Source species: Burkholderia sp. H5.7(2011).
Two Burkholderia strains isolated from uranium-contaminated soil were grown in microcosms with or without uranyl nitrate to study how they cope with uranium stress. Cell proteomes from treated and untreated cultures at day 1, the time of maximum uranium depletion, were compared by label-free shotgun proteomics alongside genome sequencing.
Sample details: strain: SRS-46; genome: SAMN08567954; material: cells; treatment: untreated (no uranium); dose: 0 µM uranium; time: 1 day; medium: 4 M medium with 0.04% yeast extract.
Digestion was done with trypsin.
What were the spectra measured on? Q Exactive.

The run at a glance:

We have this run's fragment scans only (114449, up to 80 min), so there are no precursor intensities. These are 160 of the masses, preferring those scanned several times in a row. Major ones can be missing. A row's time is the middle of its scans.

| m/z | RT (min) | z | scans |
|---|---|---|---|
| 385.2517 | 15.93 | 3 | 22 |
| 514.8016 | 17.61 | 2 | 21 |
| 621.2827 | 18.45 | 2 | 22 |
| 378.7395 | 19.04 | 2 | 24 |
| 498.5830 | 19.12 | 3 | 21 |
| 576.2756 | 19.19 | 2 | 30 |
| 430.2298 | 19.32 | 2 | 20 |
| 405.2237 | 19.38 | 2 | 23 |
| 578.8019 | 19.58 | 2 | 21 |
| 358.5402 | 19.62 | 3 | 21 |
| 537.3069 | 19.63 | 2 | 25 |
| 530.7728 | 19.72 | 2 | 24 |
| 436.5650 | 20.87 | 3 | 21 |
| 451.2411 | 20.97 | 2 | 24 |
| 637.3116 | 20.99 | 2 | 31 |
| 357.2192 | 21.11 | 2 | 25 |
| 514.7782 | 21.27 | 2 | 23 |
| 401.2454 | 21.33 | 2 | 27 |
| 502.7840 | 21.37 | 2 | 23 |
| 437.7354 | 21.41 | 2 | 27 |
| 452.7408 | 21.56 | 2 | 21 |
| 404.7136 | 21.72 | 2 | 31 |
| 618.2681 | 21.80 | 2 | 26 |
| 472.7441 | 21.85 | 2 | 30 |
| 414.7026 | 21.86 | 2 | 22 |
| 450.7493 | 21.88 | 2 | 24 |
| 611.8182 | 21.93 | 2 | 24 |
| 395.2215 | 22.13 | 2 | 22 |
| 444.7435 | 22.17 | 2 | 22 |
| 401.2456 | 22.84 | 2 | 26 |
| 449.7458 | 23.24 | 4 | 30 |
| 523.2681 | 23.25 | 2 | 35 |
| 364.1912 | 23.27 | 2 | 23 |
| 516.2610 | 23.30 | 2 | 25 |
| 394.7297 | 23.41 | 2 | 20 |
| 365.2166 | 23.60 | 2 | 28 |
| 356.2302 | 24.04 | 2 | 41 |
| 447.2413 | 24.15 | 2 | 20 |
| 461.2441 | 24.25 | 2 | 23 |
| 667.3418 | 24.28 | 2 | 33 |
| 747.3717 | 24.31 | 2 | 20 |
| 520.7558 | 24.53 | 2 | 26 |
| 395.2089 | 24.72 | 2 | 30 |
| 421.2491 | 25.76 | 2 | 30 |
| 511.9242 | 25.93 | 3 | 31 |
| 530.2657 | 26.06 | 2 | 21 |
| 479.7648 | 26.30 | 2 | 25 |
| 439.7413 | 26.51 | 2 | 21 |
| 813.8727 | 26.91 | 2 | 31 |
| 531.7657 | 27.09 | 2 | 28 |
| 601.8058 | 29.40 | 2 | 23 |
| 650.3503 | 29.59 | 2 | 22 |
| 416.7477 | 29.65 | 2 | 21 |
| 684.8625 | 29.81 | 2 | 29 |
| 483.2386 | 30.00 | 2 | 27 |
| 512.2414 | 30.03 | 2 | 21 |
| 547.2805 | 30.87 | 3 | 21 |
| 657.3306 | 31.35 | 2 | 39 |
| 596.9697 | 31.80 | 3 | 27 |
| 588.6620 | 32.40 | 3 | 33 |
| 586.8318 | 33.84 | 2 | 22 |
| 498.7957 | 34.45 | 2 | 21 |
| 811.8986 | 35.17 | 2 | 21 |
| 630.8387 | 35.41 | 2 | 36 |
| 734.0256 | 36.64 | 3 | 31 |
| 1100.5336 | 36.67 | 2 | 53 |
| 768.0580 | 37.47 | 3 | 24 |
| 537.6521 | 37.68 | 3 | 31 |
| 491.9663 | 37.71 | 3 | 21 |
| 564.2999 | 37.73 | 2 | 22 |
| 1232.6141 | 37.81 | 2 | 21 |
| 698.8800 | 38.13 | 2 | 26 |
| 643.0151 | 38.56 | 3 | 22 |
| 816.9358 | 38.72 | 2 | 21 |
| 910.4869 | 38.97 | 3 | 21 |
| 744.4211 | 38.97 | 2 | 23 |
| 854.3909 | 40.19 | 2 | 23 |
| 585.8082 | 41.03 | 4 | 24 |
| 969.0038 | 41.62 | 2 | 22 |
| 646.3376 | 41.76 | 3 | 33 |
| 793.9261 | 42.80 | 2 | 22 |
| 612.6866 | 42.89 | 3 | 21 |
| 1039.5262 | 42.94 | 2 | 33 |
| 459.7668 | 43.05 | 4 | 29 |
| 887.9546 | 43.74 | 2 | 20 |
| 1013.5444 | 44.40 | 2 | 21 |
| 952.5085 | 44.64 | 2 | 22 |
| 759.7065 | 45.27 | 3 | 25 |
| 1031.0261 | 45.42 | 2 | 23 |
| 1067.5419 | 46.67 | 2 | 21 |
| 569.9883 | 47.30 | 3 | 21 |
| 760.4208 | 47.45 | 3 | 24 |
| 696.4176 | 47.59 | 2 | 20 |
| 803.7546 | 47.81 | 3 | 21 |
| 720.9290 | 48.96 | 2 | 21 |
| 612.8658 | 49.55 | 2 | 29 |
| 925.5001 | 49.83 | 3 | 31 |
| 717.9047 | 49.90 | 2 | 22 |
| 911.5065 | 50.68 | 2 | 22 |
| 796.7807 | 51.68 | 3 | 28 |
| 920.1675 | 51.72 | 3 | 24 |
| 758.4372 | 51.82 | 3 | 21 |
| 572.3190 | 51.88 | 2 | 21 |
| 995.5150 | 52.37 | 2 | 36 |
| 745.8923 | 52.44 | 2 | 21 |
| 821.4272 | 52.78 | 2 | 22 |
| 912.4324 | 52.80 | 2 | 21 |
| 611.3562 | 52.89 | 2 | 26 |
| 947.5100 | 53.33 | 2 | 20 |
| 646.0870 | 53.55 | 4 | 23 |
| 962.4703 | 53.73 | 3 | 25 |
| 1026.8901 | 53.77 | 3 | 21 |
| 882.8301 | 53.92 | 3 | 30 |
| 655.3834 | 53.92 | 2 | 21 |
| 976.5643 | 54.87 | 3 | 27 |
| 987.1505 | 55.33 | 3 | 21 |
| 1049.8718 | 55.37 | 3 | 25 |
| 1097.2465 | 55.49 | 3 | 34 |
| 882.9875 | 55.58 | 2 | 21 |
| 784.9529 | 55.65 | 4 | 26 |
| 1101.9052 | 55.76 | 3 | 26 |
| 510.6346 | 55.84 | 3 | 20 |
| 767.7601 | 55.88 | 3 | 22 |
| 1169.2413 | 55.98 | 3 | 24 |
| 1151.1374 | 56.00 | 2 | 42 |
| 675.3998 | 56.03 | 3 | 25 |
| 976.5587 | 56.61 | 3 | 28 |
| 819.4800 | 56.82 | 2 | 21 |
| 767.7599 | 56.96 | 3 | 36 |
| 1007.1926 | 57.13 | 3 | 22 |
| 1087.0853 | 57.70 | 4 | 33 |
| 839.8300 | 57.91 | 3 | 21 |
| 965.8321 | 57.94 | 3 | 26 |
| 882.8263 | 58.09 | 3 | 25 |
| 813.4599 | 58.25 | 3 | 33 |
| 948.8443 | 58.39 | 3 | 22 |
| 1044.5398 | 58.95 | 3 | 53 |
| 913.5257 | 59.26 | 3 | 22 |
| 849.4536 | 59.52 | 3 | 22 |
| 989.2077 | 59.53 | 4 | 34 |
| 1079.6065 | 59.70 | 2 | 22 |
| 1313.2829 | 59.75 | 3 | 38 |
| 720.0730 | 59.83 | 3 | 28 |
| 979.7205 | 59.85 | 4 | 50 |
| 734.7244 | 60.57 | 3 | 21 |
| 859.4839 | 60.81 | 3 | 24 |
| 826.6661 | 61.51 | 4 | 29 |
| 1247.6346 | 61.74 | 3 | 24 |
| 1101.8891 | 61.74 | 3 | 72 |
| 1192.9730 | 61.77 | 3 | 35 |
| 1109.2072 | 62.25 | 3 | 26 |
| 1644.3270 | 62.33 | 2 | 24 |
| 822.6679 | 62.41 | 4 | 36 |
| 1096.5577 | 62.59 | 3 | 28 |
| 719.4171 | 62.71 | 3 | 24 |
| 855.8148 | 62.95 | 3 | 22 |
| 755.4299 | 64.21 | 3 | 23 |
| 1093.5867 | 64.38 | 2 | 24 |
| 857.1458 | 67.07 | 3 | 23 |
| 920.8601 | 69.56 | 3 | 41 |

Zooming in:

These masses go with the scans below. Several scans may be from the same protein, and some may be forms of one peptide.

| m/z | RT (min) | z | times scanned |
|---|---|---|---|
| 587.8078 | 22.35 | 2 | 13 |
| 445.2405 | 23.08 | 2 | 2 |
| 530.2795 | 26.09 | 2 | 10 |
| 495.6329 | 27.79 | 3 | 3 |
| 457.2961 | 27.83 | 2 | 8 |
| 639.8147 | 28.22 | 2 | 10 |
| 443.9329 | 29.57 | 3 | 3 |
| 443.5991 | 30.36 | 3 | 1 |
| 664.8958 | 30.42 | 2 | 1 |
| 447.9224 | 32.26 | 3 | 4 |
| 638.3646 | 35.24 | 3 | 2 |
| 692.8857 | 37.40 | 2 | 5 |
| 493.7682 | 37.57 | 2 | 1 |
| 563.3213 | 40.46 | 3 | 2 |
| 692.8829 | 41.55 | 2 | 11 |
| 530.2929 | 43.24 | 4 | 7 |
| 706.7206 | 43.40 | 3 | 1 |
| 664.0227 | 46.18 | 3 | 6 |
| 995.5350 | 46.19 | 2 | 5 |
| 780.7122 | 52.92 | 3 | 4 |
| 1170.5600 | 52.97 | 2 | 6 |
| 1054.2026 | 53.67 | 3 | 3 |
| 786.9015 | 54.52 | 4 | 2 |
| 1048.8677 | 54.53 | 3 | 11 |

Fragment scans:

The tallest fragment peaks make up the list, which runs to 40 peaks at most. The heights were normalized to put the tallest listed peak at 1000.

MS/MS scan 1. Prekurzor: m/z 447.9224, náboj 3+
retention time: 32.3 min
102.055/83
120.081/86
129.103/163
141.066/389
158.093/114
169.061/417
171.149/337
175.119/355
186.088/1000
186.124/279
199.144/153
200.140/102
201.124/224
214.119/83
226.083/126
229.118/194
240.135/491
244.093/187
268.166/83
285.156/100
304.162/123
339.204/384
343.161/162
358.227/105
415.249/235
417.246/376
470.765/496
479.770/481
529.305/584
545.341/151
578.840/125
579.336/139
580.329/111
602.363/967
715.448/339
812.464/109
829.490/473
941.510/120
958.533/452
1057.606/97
Ions assigned: 186.088 b2 | 602.363 y5 | 529.305 y9++ | 470.765 y8-H2O++ | 479.770 y8++ | 829.490 y7 | 958.533 y8 | 169.061 b2-NH3 | 417.246 y3 | 175.119 y1 | 715.448 y6 | 171.149 int VV-CO | 186.124 int GK | 415.249 y7++ | 201.124 int VE-CO | 229.118 int VE | 244.093 int EN | 343.161 int VEN | 199.144 int VV | 545.341 y4 | 226.083 int EN-H2O | 578.840 y10++ | 304.162 y2 | 941.510 y8-NH3 | 158.093 a2 | 812.464 y7-NH3 | 358.227 y6++ | 285.156 b3 | 1057.606 y9 | 214.119 int NV | 102.055 immonium E
Candidate sequences:
#1 ANVVENLGKLER: 0.99

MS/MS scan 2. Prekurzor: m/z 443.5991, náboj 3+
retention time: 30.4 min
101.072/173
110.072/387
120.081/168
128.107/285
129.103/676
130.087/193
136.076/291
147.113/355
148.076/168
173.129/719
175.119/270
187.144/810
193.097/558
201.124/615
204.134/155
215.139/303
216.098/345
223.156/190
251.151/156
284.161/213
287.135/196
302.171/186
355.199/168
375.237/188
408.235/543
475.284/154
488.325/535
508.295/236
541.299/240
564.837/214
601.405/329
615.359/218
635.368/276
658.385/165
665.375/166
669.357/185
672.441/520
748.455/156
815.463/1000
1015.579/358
Ions assigned: 815.463 y7 | 173.129 a2 | 129.103 y1-H2O | 201.124 b2 | 408.235 y7++ | 1015.579 y9 | 147.113 y1 | 541.299 int PKDTV | 508.295 y9++ | 615.359 y11++ | 564.837 y10++ | 284.161 int TIS-H2O | 130.087 y1-NH3 | 302.171 int TIS | 669.357 int PKDTVQ | 101.072 immonium Q | 475.284 y4
Candidate sequences:
#1 VTISLPKDTVQK: 0.99
Likely co-fragmented peptide: TNALLLSR/2 at m/z 444.27, with 175.119 y1 | 216.098 b2 | 287.135 b3 | 375.237 y3 | 601.405 y5 | 672.441 y6

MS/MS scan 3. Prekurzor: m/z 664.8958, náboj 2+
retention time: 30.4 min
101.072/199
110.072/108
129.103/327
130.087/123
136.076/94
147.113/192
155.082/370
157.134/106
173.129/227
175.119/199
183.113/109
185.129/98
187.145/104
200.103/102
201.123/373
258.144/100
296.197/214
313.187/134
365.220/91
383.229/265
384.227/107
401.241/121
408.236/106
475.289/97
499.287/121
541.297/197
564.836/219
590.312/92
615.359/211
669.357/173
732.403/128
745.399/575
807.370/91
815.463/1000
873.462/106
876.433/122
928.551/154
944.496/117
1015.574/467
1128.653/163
Same neutral mass as scan 2, in a different charge state and at about the same time. Shared peaks include that scan's b2, y1, y4, y7, y7++, y9, y10++ and y11++.
Ions assigned: 815.463 y7 | 1015.574 y9 | 201.123 b2 | 129.103 y1-H2O | 383.229 b4-H2O | 173.129 a2 | 564.836 y10++ | 296.197 b3-H2O | 615.359 y11++ | 101.072 immonium Q | 541.297 int PKDTV | 147.113 y1 | 669.357 int PKDTVQ | 1128.653 y10 | 928.551 y8 | 130.087 y1-NH3 | 401.241 b4 | 499.287 y9-H2O++ | 183.113 b2-H2O | 408.236 y7++ | 258.144 y2-NH3 | 475.289 y4 | 590.312 y5
Candidate sequences:
#1 VTISLPKDTVQK: 0.99

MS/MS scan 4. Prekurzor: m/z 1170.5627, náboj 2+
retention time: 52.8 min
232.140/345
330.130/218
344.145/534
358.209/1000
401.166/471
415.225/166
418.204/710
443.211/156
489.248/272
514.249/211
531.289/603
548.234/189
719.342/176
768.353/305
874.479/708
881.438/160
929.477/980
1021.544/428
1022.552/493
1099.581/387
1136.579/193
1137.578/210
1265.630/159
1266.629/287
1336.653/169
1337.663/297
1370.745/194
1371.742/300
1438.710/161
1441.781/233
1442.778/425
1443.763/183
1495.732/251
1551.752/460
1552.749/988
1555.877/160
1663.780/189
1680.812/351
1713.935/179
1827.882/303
Ions assigned: 418.204 y4 | 874.479 y8 | 531.289 y5 | 344.145 b3 | 1022.552 y9 13C | 401.166 int DDVA | 1551.752 y15 | 1021.544 y9 | 232.140 y2 | 330.130 int DDV | 514.249 b5 | 1137.578 y10 13C | 1136.579 y10 | 1336.653 y12 | 1265.630 y11 | 443.211 b4
Candidate sequences:
#1 IDDVAFQGGTAEDFPFVLGEGR: 0.99

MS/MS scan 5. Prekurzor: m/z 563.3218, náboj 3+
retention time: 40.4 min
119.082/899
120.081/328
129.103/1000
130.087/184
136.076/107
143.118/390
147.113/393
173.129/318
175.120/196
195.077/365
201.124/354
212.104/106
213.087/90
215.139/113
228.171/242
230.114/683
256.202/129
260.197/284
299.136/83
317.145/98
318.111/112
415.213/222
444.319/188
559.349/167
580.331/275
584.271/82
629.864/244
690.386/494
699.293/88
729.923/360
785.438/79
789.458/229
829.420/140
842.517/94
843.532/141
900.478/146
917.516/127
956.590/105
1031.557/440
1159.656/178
Ions assigned: 129.103 y1-H2O | 230.114 b2 | 690.386 y6 | 1031.557 y9 | 147.113 y1 | 729.923 y13++ | 201.124 int SI | 173.129 int SI-CO | 260.197 y2 | 580.331 y10++ | 629.864 y11++ | 228.171 int VK | 789.458 y7 | 444.319 y4 | 130.087 y1-NH3 | 1159.656 y10 | 559.349 y5 | 917.516 y8 | 318.111 int MDA | 212.104 b2-H2O | 317.145 b3 | 213.087 b2-NH3 | 299.136 b3-H2O | 785.438 y14-NH3++
Candidate sequences:
#1 TQSIVKNQVMDALLK: 0.99

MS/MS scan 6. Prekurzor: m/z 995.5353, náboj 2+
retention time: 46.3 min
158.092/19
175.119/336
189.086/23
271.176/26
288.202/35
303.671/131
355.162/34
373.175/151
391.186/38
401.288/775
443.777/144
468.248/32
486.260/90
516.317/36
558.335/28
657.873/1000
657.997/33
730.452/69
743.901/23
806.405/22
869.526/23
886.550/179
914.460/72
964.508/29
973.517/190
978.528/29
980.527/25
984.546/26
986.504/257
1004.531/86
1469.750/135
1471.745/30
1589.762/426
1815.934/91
Ions assigned: 657.873 y11++ | 401.288 y3 | 1589.762 b15 | 175.119 y1 | 986.504 parent-H2O++ | 886.550 y7 | 373.175 b4-H2O | 1469.750 y13-NH3 | 1815.934 b17 | 486.260 b5-H2O | 730.452 y6 | 391.186 b4 | 516.317 y4 | 288.202 y2 | 984.546 y8-NH3 | 271.176 y2-NH3 | 743.901 y13++ | 869.526 y7-NH3 | 189.086 b2 | 158.092 y1-NH3
Candidate sequences:
#1 STTTIGDAEIDRTLDILR: 0.99

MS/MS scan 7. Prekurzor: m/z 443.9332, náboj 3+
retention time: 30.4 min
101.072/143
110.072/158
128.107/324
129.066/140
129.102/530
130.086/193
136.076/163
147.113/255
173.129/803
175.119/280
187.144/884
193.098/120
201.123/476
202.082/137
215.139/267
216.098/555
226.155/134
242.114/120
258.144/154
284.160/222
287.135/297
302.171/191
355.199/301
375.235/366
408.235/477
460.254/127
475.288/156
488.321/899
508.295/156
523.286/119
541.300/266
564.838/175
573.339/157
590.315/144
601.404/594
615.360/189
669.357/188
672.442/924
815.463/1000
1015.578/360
Ions assigned: 815.463 y7 | 173.129 a2 | 129.102 y1-H2O | 408.235 y7++ | 201.123 b2 | 1015.578 y9 | 541.300 int PKDTV | 147.113 y1 | 284.160 int TIS-H2O | 130.086 y1-NH3 | 302.171 int TIS | 615.360 y11++ | 669.357 int PKDTVQ | 564.838 y10++ | 508.295 y9++ | 475.288 y4 | 258.144 y2-NH3 | 590.315 y5 | 101.072 immonium Q
Candidate sequences:
#1 VTISLPKDTVQK isolated at M+1: 0.99

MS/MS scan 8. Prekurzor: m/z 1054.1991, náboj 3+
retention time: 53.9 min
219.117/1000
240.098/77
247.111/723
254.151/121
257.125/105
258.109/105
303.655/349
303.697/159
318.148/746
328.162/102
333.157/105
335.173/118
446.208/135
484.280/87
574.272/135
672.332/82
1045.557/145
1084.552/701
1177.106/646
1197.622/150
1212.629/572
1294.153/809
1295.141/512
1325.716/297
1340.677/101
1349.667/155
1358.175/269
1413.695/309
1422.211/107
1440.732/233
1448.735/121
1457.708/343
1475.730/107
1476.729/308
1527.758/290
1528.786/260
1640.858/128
Ions assigned: 219.117 a2 | 1294.153 y23++ | 318.148 b3 | 247.111 b2 | 1084.552 y9 | 1177.106 y21++ | 1212.629 y22++ | 1457.708 y26++ | 1413.695 y25-NH3++ | 1325.716 y11 | 1527.758 y13 | 1358.175 y24++ | 1440.732 y12 | 1349.667 y24-NH3++ | 1197.622 y10 | 446.208 b4 | 574.272 b5 | 1640.858 y14 | 254.151 b3-CH4SO | 1448.735 y26-H2O++ | 1422.211 y25++ | 258.109 int QE | 257.125 int QQ | 328.162 int AQQ | 240.098 int QE-H2O
Candidate sequences:
#1 M[Oxidation]VAQQYAGQVEAEVLSDKIGQEFFTISR: 0.90

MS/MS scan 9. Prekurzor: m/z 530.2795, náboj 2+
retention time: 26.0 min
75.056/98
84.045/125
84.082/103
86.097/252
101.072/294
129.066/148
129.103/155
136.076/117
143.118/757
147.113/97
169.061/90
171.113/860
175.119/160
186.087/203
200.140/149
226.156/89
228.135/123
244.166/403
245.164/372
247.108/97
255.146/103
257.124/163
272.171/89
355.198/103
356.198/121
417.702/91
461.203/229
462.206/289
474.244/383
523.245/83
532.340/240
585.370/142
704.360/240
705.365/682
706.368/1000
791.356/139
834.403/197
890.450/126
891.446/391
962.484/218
Ions assigned: 171.113 b2 | 143.118 a2 | 244.166 y2 | 101.072 immonium Q | 704.360 y6 | 461.203 int PSFE | 257.124 int AGQ | 129.103 y1-H2O | 200.140 a3 | 84.045 immonium E-H2O | 228.135 b3 | 356.198 b4 | 355.198 y3-H2O | 84.082 immonium K-NH3 | 147.113 y1 | 226.156 y2-H2O | 523.245 b6-NH3
Candidate sequences:
#1 VAGQPSFEPK: 0.99

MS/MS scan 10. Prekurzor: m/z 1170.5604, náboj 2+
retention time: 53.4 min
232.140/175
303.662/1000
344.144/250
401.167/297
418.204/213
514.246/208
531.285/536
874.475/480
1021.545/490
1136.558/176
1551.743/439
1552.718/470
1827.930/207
The same precursor as scan 4. Shared peaks include that scan's b5, y2, y4, y5, y8, y9, y10 and y15.
Ions assigned: 531.285 y5 | 1021.545 y9 | 874.475 y8 | 1551.743 y15 | 401.167 int DDVA | 344.144 b3 | 418.204 y4 | 514.246 b5 | 1136.558 y10 | 232.140 y2
Candidate sequences:
#1 IDDVAFQGGTAEDFPFVLGEGR: 0.90

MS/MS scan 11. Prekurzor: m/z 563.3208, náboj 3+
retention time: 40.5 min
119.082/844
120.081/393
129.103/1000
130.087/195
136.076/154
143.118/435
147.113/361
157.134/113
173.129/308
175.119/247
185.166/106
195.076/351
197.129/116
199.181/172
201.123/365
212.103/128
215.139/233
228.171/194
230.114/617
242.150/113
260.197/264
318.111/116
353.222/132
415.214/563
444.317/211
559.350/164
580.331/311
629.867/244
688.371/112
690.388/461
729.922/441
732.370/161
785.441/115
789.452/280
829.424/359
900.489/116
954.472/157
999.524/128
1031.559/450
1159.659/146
Same precursor as scan 5 and at about the same time. Recurring here: that scan's y5, y6, y7, y9, y10, y10++, y11++ and y13++.
Ions assigned: 129.103 y1-H2O | 230.114 b2 | 690.388 y6 | 1031.559 y9 | 729.922 y13++ | 147.113 y1 | 580.331 y10++ | 789.452 y7 | 260.197 y2 | 629.867 y11++ | 444.317 y4 | 130.087 y1-NH3 | 559.350 y5 | 1159.659 y10 | 212.103 b2-H2O | 900.489 y8-NH3 | 318.111 int MDA | 785.441 y14-NH3++
Candidate sequences:
#1 TQSIVKNQVMDALLK: 0.99

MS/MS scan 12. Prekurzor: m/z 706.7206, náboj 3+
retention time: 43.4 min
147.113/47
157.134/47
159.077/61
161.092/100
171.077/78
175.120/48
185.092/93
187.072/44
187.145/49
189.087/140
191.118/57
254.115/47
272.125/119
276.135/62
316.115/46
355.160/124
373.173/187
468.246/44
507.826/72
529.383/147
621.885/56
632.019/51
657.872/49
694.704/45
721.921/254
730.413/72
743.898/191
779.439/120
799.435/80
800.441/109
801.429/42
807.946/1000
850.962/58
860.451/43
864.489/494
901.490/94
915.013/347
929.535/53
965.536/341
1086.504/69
Against scan 6, this peptide measures about 128.08 Da heavier. The peaks in common include that scan's b2. Shifted by that mass, divided by the ion's charge: that scan's y3 to 529.383 (y4 here), y11++ to 721.921 (y12++ here), y13++ to 807.946 (y14++ here).
Ions assigned: 807.946 y14++ | 864.489 y15++ | 915.013 y16++ | 965.536 y17++ | 721.921 y12++ | 373.173 b4-H2O | 529.383 y4 | 189.087 b2 | 779.439 y13++ | 272.125 b3-H2O | 161.092 a2 | 799.435 y14-NH3++ | 171.077 b2-H2O | 507.826 y8++ | 1086.504 b11-H2O | 159.077 int DA-CO | 621.885 y10++ | 147.113 y1 | 316.115 int DAE | 187.072 int DA
Candidate sequences:
#1 STTTIGDAEIDRTLDILRK: 0.99

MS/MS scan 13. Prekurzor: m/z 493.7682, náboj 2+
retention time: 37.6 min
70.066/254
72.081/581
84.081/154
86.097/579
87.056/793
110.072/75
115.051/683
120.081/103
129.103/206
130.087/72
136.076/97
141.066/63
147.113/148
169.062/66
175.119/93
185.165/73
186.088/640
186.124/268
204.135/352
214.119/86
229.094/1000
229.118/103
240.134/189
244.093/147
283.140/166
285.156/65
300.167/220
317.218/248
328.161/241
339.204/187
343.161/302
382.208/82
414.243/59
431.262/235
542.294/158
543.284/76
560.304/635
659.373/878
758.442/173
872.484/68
Ions assigned: 229.094 b2 | 659.373 y6 | 87.056 a1 | 115.051 b1 | 560.304 y5 | 72.081 immonium V | 86.097 immonium L/I | 204.135 y2 | 343.161 int VEN | 186.124 y2-H2O | 317.218 y3 | 328.161 b3 | 431.262 y4 | 300.167 a3 | 129.103 y1-H2O | 758.442 y7 | 542.294 y5-H2O | 84.081 immonium K-NH3 | 147.113 y1 | 244.093 int EN | 229.118 int VE | 214.119 int NV | 130.087 y1-NH3 | 872.484 y8 | 285.156 int NLG
Candidate sequences:
#1 [Carbamyl]-ANVVENLGK: 0.90

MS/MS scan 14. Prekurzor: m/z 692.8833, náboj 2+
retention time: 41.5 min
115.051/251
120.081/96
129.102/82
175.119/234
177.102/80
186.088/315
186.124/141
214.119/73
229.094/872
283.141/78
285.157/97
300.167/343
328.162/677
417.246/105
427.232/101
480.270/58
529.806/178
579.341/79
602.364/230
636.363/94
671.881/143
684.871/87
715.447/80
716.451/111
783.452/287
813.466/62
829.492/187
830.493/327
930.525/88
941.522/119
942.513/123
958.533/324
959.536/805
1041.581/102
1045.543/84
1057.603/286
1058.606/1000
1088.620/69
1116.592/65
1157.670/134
Relative to scan 1, the neutral mass is about 43.01 Da heavier. Shared peaks include that scan's y1, y3, y5, y6, y7, y8 and y9. Shifted by that mass: that scan's b2 to 229.094, b3 to 328.162.
Ions assigned: 229.094 b2 | 328.162 b3 | 300.167 a3 | 958.533 y8 | 1057.603 y9 | 115.051 b1 | 175.119 y1 | 602.364 y5 | 829.492 y7 | 186.124 int GK | 417.246 y3 | 427.232 b4 | 285.157 int NLG | 715.447 y6 | 214.119 int NV
Candidate sequences:
#1 [Carbamyl]-ANVVENLGKLER: 0.85

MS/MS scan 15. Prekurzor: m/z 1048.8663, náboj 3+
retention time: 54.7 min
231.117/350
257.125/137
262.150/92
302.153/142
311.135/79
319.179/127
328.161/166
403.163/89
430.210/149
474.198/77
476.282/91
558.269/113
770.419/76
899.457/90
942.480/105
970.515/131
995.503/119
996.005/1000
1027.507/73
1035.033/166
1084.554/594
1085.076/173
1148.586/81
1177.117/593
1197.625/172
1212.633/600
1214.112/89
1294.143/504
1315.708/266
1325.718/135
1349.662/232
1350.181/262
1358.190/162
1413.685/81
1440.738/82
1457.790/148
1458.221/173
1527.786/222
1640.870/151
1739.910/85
Compared with scan 8, this peptide measures about 16.00 Da lighter. Recurring here: scan 8's y11, y12, y13, y14, y21++, y22++, y23++ and y24++. Shifted by that mass: that scan's b2 to 231.117, b3 to 302.153, b4 to 430.210, b5 to 558.269.
Ions assigned: 1212.633 y22++ | 1084.554 y9 | 1177.117 y21++ | 1294.143 y23++ | 231.117 b2 | 1349.662 y24-NH3++ | 1527.786 y13 | 1197.625 y10 | 1035.033 y18++ | 328.161 int AQQ | 1358.190 y24++ | 1640.870 y14 | 430.210 b4 | 302.153 b3 | 257.125 int QQ | 1325.718 y11 | 970.515 y17++ | 558.269 b5 | 262.150 y2 | 476.282 y4 | 899.457 y7 | 1739.910 y15 | 1440.738 y12 | 1148.586 y20++ | 1413.685 y25-NH3++ | 770.419 y6 | 1027.507 y8
Candidate sequences:
#1 MVAQQYAGQVEAEVLSDKIGQEFFTISR: 0.99

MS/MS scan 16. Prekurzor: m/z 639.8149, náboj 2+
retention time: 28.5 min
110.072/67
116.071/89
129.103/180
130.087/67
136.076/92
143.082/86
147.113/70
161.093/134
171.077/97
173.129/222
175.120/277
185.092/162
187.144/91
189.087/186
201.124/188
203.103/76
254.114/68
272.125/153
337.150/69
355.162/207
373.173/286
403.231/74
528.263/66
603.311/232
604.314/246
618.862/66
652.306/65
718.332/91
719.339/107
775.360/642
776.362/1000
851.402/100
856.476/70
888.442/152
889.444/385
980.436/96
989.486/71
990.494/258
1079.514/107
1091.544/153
Ions assigned: 775.360 y7 | 373.173 b4-H2O | 175.120 y1 | 603.311 y5 | 189.087 b2 | 272.125 b3-H2O | 888.442 y8 | 161.093 a2 | 171.077 b2-H2O | 718.332 y6 | 403.231 y3 | 989.486 b10
Candidate sequences:
#1 STTTIGDAEIDR: 0.99

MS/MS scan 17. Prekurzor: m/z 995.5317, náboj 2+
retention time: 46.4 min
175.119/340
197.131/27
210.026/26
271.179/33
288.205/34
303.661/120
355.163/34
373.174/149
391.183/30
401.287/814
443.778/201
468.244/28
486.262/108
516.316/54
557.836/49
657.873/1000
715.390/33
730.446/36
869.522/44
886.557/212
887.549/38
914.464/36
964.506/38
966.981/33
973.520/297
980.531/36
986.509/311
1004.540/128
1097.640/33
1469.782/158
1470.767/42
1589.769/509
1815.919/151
Same precursor as scan 6 and at about the same time. Recurring here: that scan's b17, y1, y2, y3, y4, y6, y7 and y11++.
Ions assigned: 657.873 y11++ | 401.287 y3 | 1589.769 b15 | 175.119 y1 | 986.509 parent-H2O++ | 886.557 y7 | 1469.782 y13-NH3 | 1815.919 b17 | 373.174 b4-H2O | 486.262 b5-H2O | 516.316 y4 | 557.836 y9++ | 869.522 y7-NH3 | 730.446 y6 | 288.205 y2 | 1097.640 y9-NH3 | 271.179 y2-NH3 | 715.390 y12++ | 391.183 b4
Candidate sequences:
#1 STTTIGDAEIDRTLDILR: 0.99

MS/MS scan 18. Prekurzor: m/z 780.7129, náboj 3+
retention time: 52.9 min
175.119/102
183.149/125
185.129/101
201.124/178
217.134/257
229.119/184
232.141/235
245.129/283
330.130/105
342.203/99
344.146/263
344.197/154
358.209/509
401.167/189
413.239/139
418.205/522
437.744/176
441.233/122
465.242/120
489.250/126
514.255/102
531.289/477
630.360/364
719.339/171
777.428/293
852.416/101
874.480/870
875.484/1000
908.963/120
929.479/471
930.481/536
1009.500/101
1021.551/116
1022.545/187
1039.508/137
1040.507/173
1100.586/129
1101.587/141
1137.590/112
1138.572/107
The same neutral mass as scan 4, in a different charge state and at about the same time. Shared peaks include that scan's b3, b5, y2, y4, y5, y8 and y9.
Ions assigned: 874.480 y8 | 418.205 y4 | 531.289 y5 | 630.360 y6 | 777.428 y7 | 245.129 int FP | 344.146 b3 | 217.134 int FP-CO | 232.141 y2 | 401.167 int DDVA | 229.119 b2 | 201.124 a2 | 437.744 y8++ | 344.197 int PFV | 1021.551 y9 | 330.130 int DDV | 514.255 b5 | 175.119 y1
Candidate sequences:
#1 IDDVAFQGGTAEDFPFVLGEGR: 0.99

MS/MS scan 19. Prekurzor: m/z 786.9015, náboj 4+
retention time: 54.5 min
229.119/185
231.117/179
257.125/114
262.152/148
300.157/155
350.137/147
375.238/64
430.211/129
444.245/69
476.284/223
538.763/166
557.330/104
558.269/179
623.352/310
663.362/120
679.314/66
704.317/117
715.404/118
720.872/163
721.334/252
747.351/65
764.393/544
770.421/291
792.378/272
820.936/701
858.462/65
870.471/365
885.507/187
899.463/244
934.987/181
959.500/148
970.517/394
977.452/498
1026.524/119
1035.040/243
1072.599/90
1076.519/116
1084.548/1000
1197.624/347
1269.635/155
Same neutral mass as scan 15, at another charge and at about the same time. Recurring here: that scan's y2, y4, y6, y7, y9, y10, y17++ and y18++.
Ions assigned: 1084.548 y9 | 820.936 y14++ | 764.393 y13++ | 977.452 b9 | 970.517 y17++ | 870.471 y15++ | 1197.624 y10 | 623.352 y5 | 770.421 y6 | 792.378 b7 | 721.334 b6 | 899.463 y7 | 1035.040 y18++ | 476.284 y4 | 229.119 int VE | 934.987 y16++ | 558.269 b5 | 231.117 b2 | 720.872 y12++ | 300.157 int VEA | 262.152 y2 | 430.211 b4 | 663.362 y11++ | 1026.524 y18-NH3++ | 704.317 b6-NH3 | 1076.519 b10 | 257.125 int QQ | 444.245 int LSDK | 375.238 y3
Candidate sequences:
#1 MVAQQYAGQVEAEVLSDKIGQEFFTISR: 0.99

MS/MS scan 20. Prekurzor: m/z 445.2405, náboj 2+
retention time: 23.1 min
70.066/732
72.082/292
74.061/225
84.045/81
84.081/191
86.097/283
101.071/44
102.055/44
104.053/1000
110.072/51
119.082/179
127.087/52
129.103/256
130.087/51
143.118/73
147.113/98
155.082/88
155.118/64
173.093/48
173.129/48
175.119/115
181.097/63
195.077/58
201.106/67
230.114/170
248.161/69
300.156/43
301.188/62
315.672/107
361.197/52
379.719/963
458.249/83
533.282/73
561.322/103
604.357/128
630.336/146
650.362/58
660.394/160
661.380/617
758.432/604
Ions assigned: 104.053 immonium M | 379.719 y7++ | 70.066 immonium P | 661.380 y6 | 758.432 y7 | 129.103 y1-H2O | 84.081 immonium K-NH3 | 604.357 y5 | 147.113 y1 | 155.082 int PG | 458.249 int PGFR | 201.106 a2 | 301.188 y3 | 127.087 int PG-CO | 361.197 int GFR | 130.087 y1-NH3
Candidate sequences:
#1 MPGFRPGK: 0.99

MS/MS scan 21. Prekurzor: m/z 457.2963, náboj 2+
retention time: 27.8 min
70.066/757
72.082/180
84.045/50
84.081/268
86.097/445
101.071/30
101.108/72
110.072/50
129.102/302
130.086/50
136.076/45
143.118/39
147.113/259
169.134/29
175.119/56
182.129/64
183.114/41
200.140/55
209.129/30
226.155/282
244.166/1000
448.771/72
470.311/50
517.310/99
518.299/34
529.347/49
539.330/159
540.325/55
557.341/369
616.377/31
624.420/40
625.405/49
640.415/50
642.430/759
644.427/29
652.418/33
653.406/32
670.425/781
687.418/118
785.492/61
Ions assigned: 244.166 y2 | 670.425 b6 | 642.430 a6 | 70.066 immonium P | 86.097 immonium L/I | 557.341 b5 | 129.102 y1-H2O | 226.155 y2-H2O | 84.081 immonium K-NH3 | 147.113 y1 | 72.082 immonium V | 539.330 b5-H2O | 101.108 immonium K | 130.086 y1-NH3 | 470.311 b4 | 529.347 a5 | 652.418 b6-H2O
Candidate sequences:
#1 RVTISLPK: 0.99

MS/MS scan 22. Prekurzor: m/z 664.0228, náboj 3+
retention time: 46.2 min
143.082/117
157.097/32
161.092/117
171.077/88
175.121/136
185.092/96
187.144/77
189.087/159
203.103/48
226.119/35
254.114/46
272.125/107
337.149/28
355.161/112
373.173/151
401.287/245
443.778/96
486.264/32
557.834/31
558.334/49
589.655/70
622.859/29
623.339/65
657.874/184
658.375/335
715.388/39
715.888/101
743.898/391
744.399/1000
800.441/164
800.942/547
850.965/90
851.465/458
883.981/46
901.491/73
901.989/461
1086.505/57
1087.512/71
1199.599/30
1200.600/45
Same neutral mass as scan 17, at another charge and at about the same time. Shared peaks include scan 17's y1, y3, y9++, y11++ and y12++.
Ions assigned: 743.898 y13++ | 401.287 y3 | 657.874 y11++ | 800.441 y14++ | 189.087 b2 | 373.173 b4-H2O | 175.121 y1 | 161.092 a2 | 272.125 b3-H2O | 443.778 y7++ | 850.965 y15++ | 171.077 b2-H2O | 901.491 y16++ | 1087.512 b11-H2O 13C | 1086.505 b11-H2O | 715.388 y12++ | 557.834 y9++
Candidate sequences:
#1 STTTIGDAEIDRTLDILR: 0.99

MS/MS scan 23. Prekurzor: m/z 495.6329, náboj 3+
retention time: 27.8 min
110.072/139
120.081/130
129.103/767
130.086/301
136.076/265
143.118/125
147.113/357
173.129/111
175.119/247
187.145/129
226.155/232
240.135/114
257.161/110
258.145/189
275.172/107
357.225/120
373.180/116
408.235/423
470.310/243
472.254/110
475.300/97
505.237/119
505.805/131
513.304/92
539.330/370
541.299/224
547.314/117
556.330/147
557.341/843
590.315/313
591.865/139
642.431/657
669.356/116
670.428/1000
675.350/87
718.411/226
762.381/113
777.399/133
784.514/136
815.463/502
Compared with scan 3, the neutral mass is about 156.10 Da heavier. Shared peaks include that scan's y1, y5, y7 and y7++. Shifted by that mass: that scan's b2 to 357.225 (b3 here), b4 to 557.341 (b5 here).
Ions assigned: 670.428 b6 | 557.341 b5 | 129.103 y1-H2O | 642.431 a6 | 815.463 y7 | 408.235 y7++ | 539.330 b5-H2O | 147.113 y1 | 590.315 y5 | 130.086 y1-NH3 | 470.310 b4 | 226.155 int PK | 718.411 y6 | 541.299 int PKDTV | 258.145 y2-NH3 | 556.330 b10++ | 505.805 b9++ | 120.081 b2-NH3++ | 357.225 b3 | 669.356 int PKDTVQ | 257.161 y2-H2O | 275.172 y2
Candidate sequences:
#1 RVTISLPKDTVQK: 0.99

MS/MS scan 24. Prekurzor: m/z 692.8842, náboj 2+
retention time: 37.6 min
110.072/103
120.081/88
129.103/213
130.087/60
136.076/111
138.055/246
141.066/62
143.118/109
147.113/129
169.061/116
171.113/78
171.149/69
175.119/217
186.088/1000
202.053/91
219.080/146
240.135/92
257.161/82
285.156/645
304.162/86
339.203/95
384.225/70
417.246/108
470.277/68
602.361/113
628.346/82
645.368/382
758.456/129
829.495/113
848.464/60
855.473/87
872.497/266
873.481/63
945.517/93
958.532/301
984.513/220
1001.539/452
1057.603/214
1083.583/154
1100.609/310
Against scan 1, this peptide measures about 43.01 Da heavier. The peaks in common include scan 1's b2, b3, y1, y2 and y3. Shifted by that mass: scan 1's y5 to 645.368, y6 to 758.456, y7 to 872.497, y8 to 1001.539, y9 to 1100.609.
Ions assigned: 186.088 b2 | 285.156 b3 | 1001.539 y8 | 645.368 y5 | 1100.609 y9 | 872.497 y7 | 984.513 y8-NH3 | 175.119 y1 | 1083.583 y9-NH3 | 758.456 y6 | 169.061 b2-NH3 | 143.118 int LG-CO | 417.246 y3 | 855.473 y7-NH3 | 304.162 y2 | 628.346 y5-NH3 | 257.161 a3 | 171.113 int LG | 384.225 b4
Candidate sequences:
#1 ANVVENLGK[Carbamyl]LER: 0.90

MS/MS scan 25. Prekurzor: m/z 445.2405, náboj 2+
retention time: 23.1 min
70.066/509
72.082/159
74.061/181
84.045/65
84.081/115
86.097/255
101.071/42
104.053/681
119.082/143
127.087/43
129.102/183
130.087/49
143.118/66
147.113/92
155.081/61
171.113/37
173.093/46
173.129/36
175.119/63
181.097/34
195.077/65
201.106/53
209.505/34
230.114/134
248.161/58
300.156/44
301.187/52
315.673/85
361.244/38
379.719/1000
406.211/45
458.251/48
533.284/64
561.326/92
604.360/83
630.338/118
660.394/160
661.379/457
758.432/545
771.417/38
Same precursor as scan 20 and at about the same time. Shared peaks include that scan's y1, y3, y5, y6, y7 and y7++.
Ions assigned: 379.719 y7++ | 104.053 immonium M | 758.432 y7 | 70.066 immonium P | 661.379 y6 | 129.102 y1-H2O | 84.081 immonium K-NH3 | 147.113 y1 | 604.360 y5 | 155.081 int PG | 201.106 a2 | 301.187 y3 | 130.087 y1-NH3 | 458.251 int PGFR | 127.087 int PG-CO
Candidate sequences:
#1 MPGFRPGK: 0.99

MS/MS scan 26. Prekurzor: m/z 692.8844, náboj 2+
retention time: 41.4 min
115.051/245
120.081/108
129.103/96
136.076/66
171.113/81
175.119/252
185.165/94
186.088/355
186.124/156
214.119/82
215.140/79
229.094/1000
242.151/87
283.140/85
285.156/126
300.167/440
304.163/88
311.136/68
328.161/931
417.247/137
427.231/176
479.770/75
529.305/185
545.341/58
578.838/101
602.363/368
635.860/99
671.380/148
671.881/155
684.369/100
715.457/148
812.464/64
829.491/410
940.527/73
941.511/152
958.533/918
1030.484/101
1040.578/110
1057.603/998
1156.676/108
The same precursor as scan 24, but 4 min later. A modification may sit on another residue here, which would move the fragments between the two sites. Shared peaks include that scan's y1, y2 and y3.
Ions assigned: 229.094 b2 | 1057.603 y9 | 328.161 b3 | 958.533 y8 | 300.167 a3 | 829.491 y7 | 602.363 y5 | 175.119 y1 | 115.051 b1 | 529.305 y9++ | 427.231 b4 | 186.124 int GK | 941.511 y8-NH3 | 417.247 y3 | 285.156 int NLG | 1040.578 y9-NH3 | 1156.676 y10 | 578.838 y10++ | 684.369 parent-NH3++ | 635.860 y11++ | 304.163 y2 | 214.119 int NV | 171.113 int LG | 479.770 y8++ | 940.527 y8-H2O | 311.136 b3-NH3 | 812.464 y7-NH3 | 545.341 y4
Candidate sequences:
#1 [Carbamyl]-ANVVENLGKLER: 0.90

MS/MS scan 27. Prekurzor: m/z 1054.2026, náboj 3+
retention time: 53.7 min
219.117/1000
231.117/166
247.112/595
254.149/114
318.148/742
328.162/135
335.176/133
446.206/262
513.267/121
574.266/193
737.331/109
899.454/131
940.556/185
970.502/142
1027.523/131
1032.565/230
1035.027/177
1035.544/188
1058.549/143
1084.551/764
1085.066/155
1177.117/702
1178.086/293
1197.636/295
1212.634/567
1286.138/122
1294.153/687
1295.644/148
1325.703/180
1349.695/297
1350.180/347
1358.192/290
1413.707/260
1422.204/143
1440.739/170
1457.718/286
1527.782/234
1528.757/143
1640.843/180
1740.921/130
The same precursor as scan 8 and at about the same time. The peaks in common include scan 8's y13, y14, y21++, y22++, y23++, y24++, y25++ and y26++.
Ions assigned: 219.117 a2 | 1084.551 y9 | 318.148 b3 | 1177.117 y21++ | 1294.153 y23++ | 247.112 b2 | 1212.634 y22++ | 1349.695 y24-NH3++ | 1197.636 y10 | 1358.192 y24++ | 1457.718 y26++ | 446.206 b4 | 1413.707 y25-NH3++ | 1527.782 y13 | 574.266 b5 | 1325.703 y11 | 1640.843 y14 | 1035.027 y18++ | 1440.739 y12 | 1422.204 y25++ | 970.502 y17++ | 328.162 int AQQ | 899.454 y7 | 1027.523 y8 | 254.149 b3-CH4SO | 737.331 b6
Candidate sequences:
#1 M[Oxidation]VAQQYAGQVEAEVLSDKIGQEFFTISR: 0.99

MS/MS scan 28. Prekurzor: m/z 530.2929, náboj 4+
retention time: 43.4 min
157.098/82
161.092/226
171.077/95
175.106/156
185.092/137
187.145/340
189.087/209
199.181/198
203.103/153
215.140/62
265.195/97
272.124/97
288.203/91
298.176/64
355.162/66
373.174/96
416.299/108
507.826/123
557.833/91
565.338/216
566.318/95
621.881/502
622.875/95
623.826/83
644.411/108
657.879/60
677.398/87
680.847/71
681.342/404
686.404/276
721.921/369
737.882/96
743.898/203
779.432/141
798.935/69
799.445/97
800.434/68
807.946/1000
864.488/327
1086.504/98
Same neutral mass as scan 12, in a different charge state and at about the same time. Recurring here: scan 12's b2, y8++, y10++, y12++, y13++, y14++ and y15++.
Ions assigned: 807.946 y14++ | 621.881 y10++ | 721.921 y12++ | 187.145 int TI-CO | 864.488 y15++ | 686.404 y11++ | 161.092 a2 | 565.338 y9++ | 189.087 b2 | 203.103 int TT | 779.432 y13++ | 185.092 int TT-H2O | 507.826 y8++ | 416.299 y3 | 644.411 y5 | 1086.504 b11-H2O | 272.124 b3-H2O | 265.195 y4++ | 737.882 b14++ | 373.174 b4-H2O | 171.077 b2-H2O | 677.398 y11-H2O++ | 798.935 y14-H2O++ | 215.140 int TI
Candidate sequences:
#1 STTTIGDAEIDRTLDILRK: 0.99

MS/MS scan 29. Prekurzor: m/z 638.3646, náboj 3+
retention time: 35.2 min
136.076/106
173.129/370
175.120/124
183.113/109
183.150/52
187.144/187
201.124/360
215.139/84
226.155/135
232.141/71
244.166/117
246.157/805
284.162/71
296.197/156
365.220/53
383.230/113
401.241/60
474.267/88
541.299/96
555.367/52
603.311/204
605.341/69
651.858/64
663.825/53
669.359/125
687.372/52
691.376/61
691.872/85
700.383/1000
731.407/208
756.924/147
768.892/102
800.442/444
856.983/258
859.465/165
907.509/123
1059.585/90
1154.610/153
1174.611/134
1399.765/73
Relative to scan 3, the neutral mass is about 584.29 Da heavier. Shared peaks include scan 3's b2 and b4. Moved by the same mass, divided by the ion's charge: that scan's y1 to 731.407 (y6 here), y4 to 1059.585 (y9 here), y5 to 1174.611 (y10 here), y7 to 1399.765 (y12 here), y7++ to 700.383 (y12++ here).
Ions assigned: 700.383 y12++ | 246.157 y2 | 800.442 y14++ | 173.129 a2 | 201.124 b2 | 856.983 y15++ | 731.407 y6 | 603.311 y5 | 187.144 int TI-CO | 859.465 y7 | 296.197 b3-H2O | 756.924 y13++ | 226.155 int PK | 1174.611 y10 | 669.359 int PKDTVQ | 175.120 y1 | 907.509 y16++ | 383.230 b4-H2O | 183.113 b2-H2O | 541.299 int PKDTV | 1059.585 y9 | 474.267 y4 | 691.872 y12-NH3++ | 215.139 int TI | 1399.765 y12 | 605.341 y16+++ | 651.858 y11++ | 691.376 y12-H2O++ | 401.241 b4
Candidate sequences:
#1 VTISLPKDTVQKEIDAR: 0.99

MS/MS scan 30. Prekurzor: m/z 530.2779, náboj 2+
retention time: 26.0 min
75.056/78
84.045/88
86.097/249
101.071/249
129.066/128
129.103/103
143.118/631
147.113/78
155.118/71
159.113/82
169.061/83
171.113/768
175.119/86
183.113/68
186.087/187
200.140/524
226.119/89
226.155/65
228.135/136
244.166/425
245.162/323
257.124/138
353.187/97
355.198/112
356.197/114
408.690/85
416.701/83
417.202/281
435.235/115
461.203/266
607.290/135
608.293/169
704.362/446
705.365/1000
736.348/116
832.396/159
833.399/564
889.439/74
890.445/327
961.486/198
The same precursor as scan 9 and at about the same time. Recurring here: scan 9's b2, b3, b4, y1, y2 and y6.
Ions assigned: 171.113 b2 | 143.118 a2 | 200.140 a3 | 704.362 y6 | 244.166 y2 | 461.203 int PSFE | 101.071 immonium Q | 257.124 int AGQ | 228.135 b3 | 435.235 b5-H2O | 356.197 b4 | 355.198 y3-H2O | 129.103 y1-H2O | 84.045 immonium E-H2O | 147.113 y1 | 889.439 y8 | 226.155 y2-H2O
Candidate sequences:
#1 VAGQPSFEPK: 0.99

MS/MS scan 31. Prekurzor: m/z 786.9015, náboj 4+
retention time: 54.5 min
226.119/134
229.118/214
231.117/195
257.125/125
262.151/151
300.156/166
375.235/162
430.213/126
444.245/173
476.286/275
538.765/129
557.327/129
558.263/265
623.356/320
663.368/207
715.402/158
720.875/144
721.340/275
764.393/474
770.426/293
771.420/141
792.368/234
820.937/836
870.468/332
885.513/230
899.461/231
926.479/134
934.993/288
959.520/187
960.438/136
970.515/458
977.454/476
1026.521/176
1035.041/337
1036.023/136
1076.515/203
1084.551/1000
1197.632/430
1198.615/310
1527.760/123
The same precursor as scan 19 and at about the same time. Shared peaks include scan 19's y11++, y12++, y13++, y14++, y15++, y16++, y17++ and y18++.
Ions assigned: 1084.551 y9 | 820.937 y14++ | 977.454 b9 | 764.393 y13++ | 970.515 y17++ | 1197.632 y10 | 1035.041 y18++ | 870.468 y15++ | 623.356 y5 | 770.426 y6 | 934.993 y16++ | 476.286 y4 | 721.340 b6 | 558.263 b5 | 792.368 b7 | 899.461 y7 | 229.118 int VE | 663.368 y11++ | 1076.515 b10 | 231.117 b2 | 1026.521 y18-NH3++ | 444.245 int LSDK | 300.156 int VEA | 375.235 y3 | 262.151 y2 | 720.875 y12++ | 960.438 b9-NH3 | 926.479 y16-NH3++ | 430.213 b4 | 257.125 int QQ | 1527.760 y13
Candidate sequences:
#1 MVAQQYAGQVEAEVLSDKIGQEFFTISR: 0.99

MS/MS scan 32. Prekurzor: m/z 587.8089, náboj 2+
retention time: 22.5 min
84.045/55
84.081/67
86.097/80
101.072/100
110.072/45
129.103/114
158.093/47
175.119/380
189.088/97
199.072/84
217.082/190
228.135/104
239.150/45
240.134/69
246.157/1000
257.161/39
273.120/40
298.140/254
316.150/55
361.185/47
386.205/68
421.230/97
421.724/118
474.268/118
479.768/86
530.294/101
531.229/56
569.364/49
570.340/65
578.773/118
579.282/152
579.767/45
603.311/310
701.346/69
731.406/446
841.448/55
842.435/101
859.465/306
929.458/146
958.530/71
Compared with scan 29, this peptide measures about 738.47 Da lighter. The peaks in common include scan 29's y1, y2, y4, y5, y6 and y7.
Ions assigned: 246.157 y2 | 731.406 y6 | 175.119 y1 | 603.311 y5 | 859.465 y7 | 298.140 b3-H2O | 217.082 b2 | 929.458 b8 | 474.268 y4 | 421.724 y7-NH3++ | 228.135 int VQ | 530.294 y9++ | 842.435 y7-NH3 | 101.072 immonium Q | 421.230 y7-H2O++ | 189.088 a2 | 479.768 y8++ | 199.072 b2-H2O | 86.097 immonium L/I | 958.530 y8 | 701.346 b6 | 386.205 int QKE | 84.081 immonium K-NH3 | 84.045 immonium E-H2O | 316.150 b3 | 841.448 y7-H2O | 158.093 y1-NH3 | 361.185 y3 | 257.161 int QK
Candidate sequences:
#1 DTVQKEIDAR: 0.99

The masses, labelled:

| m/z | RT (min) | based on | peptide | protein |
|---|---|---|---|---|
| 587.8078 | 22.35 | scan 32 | DTVQKEIDAR | tig |
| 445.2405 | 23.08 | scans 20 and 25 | MPGFRPGK | tig |
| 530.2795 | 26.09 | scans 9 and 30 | VAGQPSFEPK | a variant or close relative of tig |
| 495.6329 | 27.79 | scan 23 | RVTISLPKDTVQK | tig |
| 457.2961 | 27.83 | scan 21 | RVTISLPK | tig |
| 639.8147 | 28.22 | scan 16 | STTTIGDAEIDR | a variant or close relative of tig |
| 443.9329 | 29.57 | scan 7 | VTISLPKDTVQK isolated at M+1 | tig |
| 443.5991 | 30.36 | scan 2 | VTISLPKDTVQK | tig |
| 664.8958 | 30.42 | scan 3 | VTISLPKDTVQK | tig |
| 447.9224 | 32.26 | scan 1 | ANVVENLGKLER | tig |
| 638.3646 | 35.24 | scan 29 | VTISLPKDTVQKEIDAR | tig |
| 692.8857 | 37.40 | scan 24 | ANVVENLGK[Carbamyl]LER | tig |
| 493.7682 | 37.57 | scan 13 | [Carbamyl]-ANVVENLGK | tig |
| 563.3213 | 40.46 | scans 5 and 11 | TQSIVKNQVMDALLK | a variant or close relative of tig |
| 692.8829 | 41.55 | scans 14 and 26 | [Carbamyl]-ANVVENLGKLER | tig |
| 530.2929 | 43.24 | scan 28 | STTTIGDAEIDRTLDILRK | a variant or close relative of tig |
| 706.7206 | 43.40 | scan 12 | STTTIGDAEIDRTLDILRK | a variant or close relative of tig |
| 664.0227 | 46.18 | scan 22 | STTTIGDAEIDRTLDILR | a variant or close relative of tig |
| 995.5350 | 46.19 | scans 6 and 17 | STTTIGDAEIDRTLDILR | a variant or close relative of tig |
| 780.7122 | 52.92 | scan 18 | IDDVAFQGGTAEDFPFVLGEGR | a variant or close relative of tig |
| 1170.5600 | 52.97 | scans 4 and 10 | IDDVAFQGGTAEDFPFVLGEGR | a variant or close relative of tig |
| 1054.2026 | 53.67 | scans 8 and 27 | M[Oxidation]VAQQYAGQVEAEVLSDKIGQEFFTISR | tig |
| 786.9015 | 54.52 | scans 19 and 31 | MVAQQYAGQVEAEVLSDKIGQEFFTISR | tig |
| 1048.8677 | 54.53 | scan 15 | MVAQQYAGQVEAEVLSDKIGQEFFTISR | tig |

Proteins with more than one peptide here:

- Scans 1, 2, 3, 4, 5, 6, 7, 8, 9, 10, 11, 12, 13, 14, 15, 16, 17, 18, 19, 20, 21, 22, 23, 24, 25, 26, 27, 28, 29, 30, 31 and 32: 15 peptides of Trigger factor (tig, A0A1R1JGI0, Burkholderia ubonensis) or of its close relatives.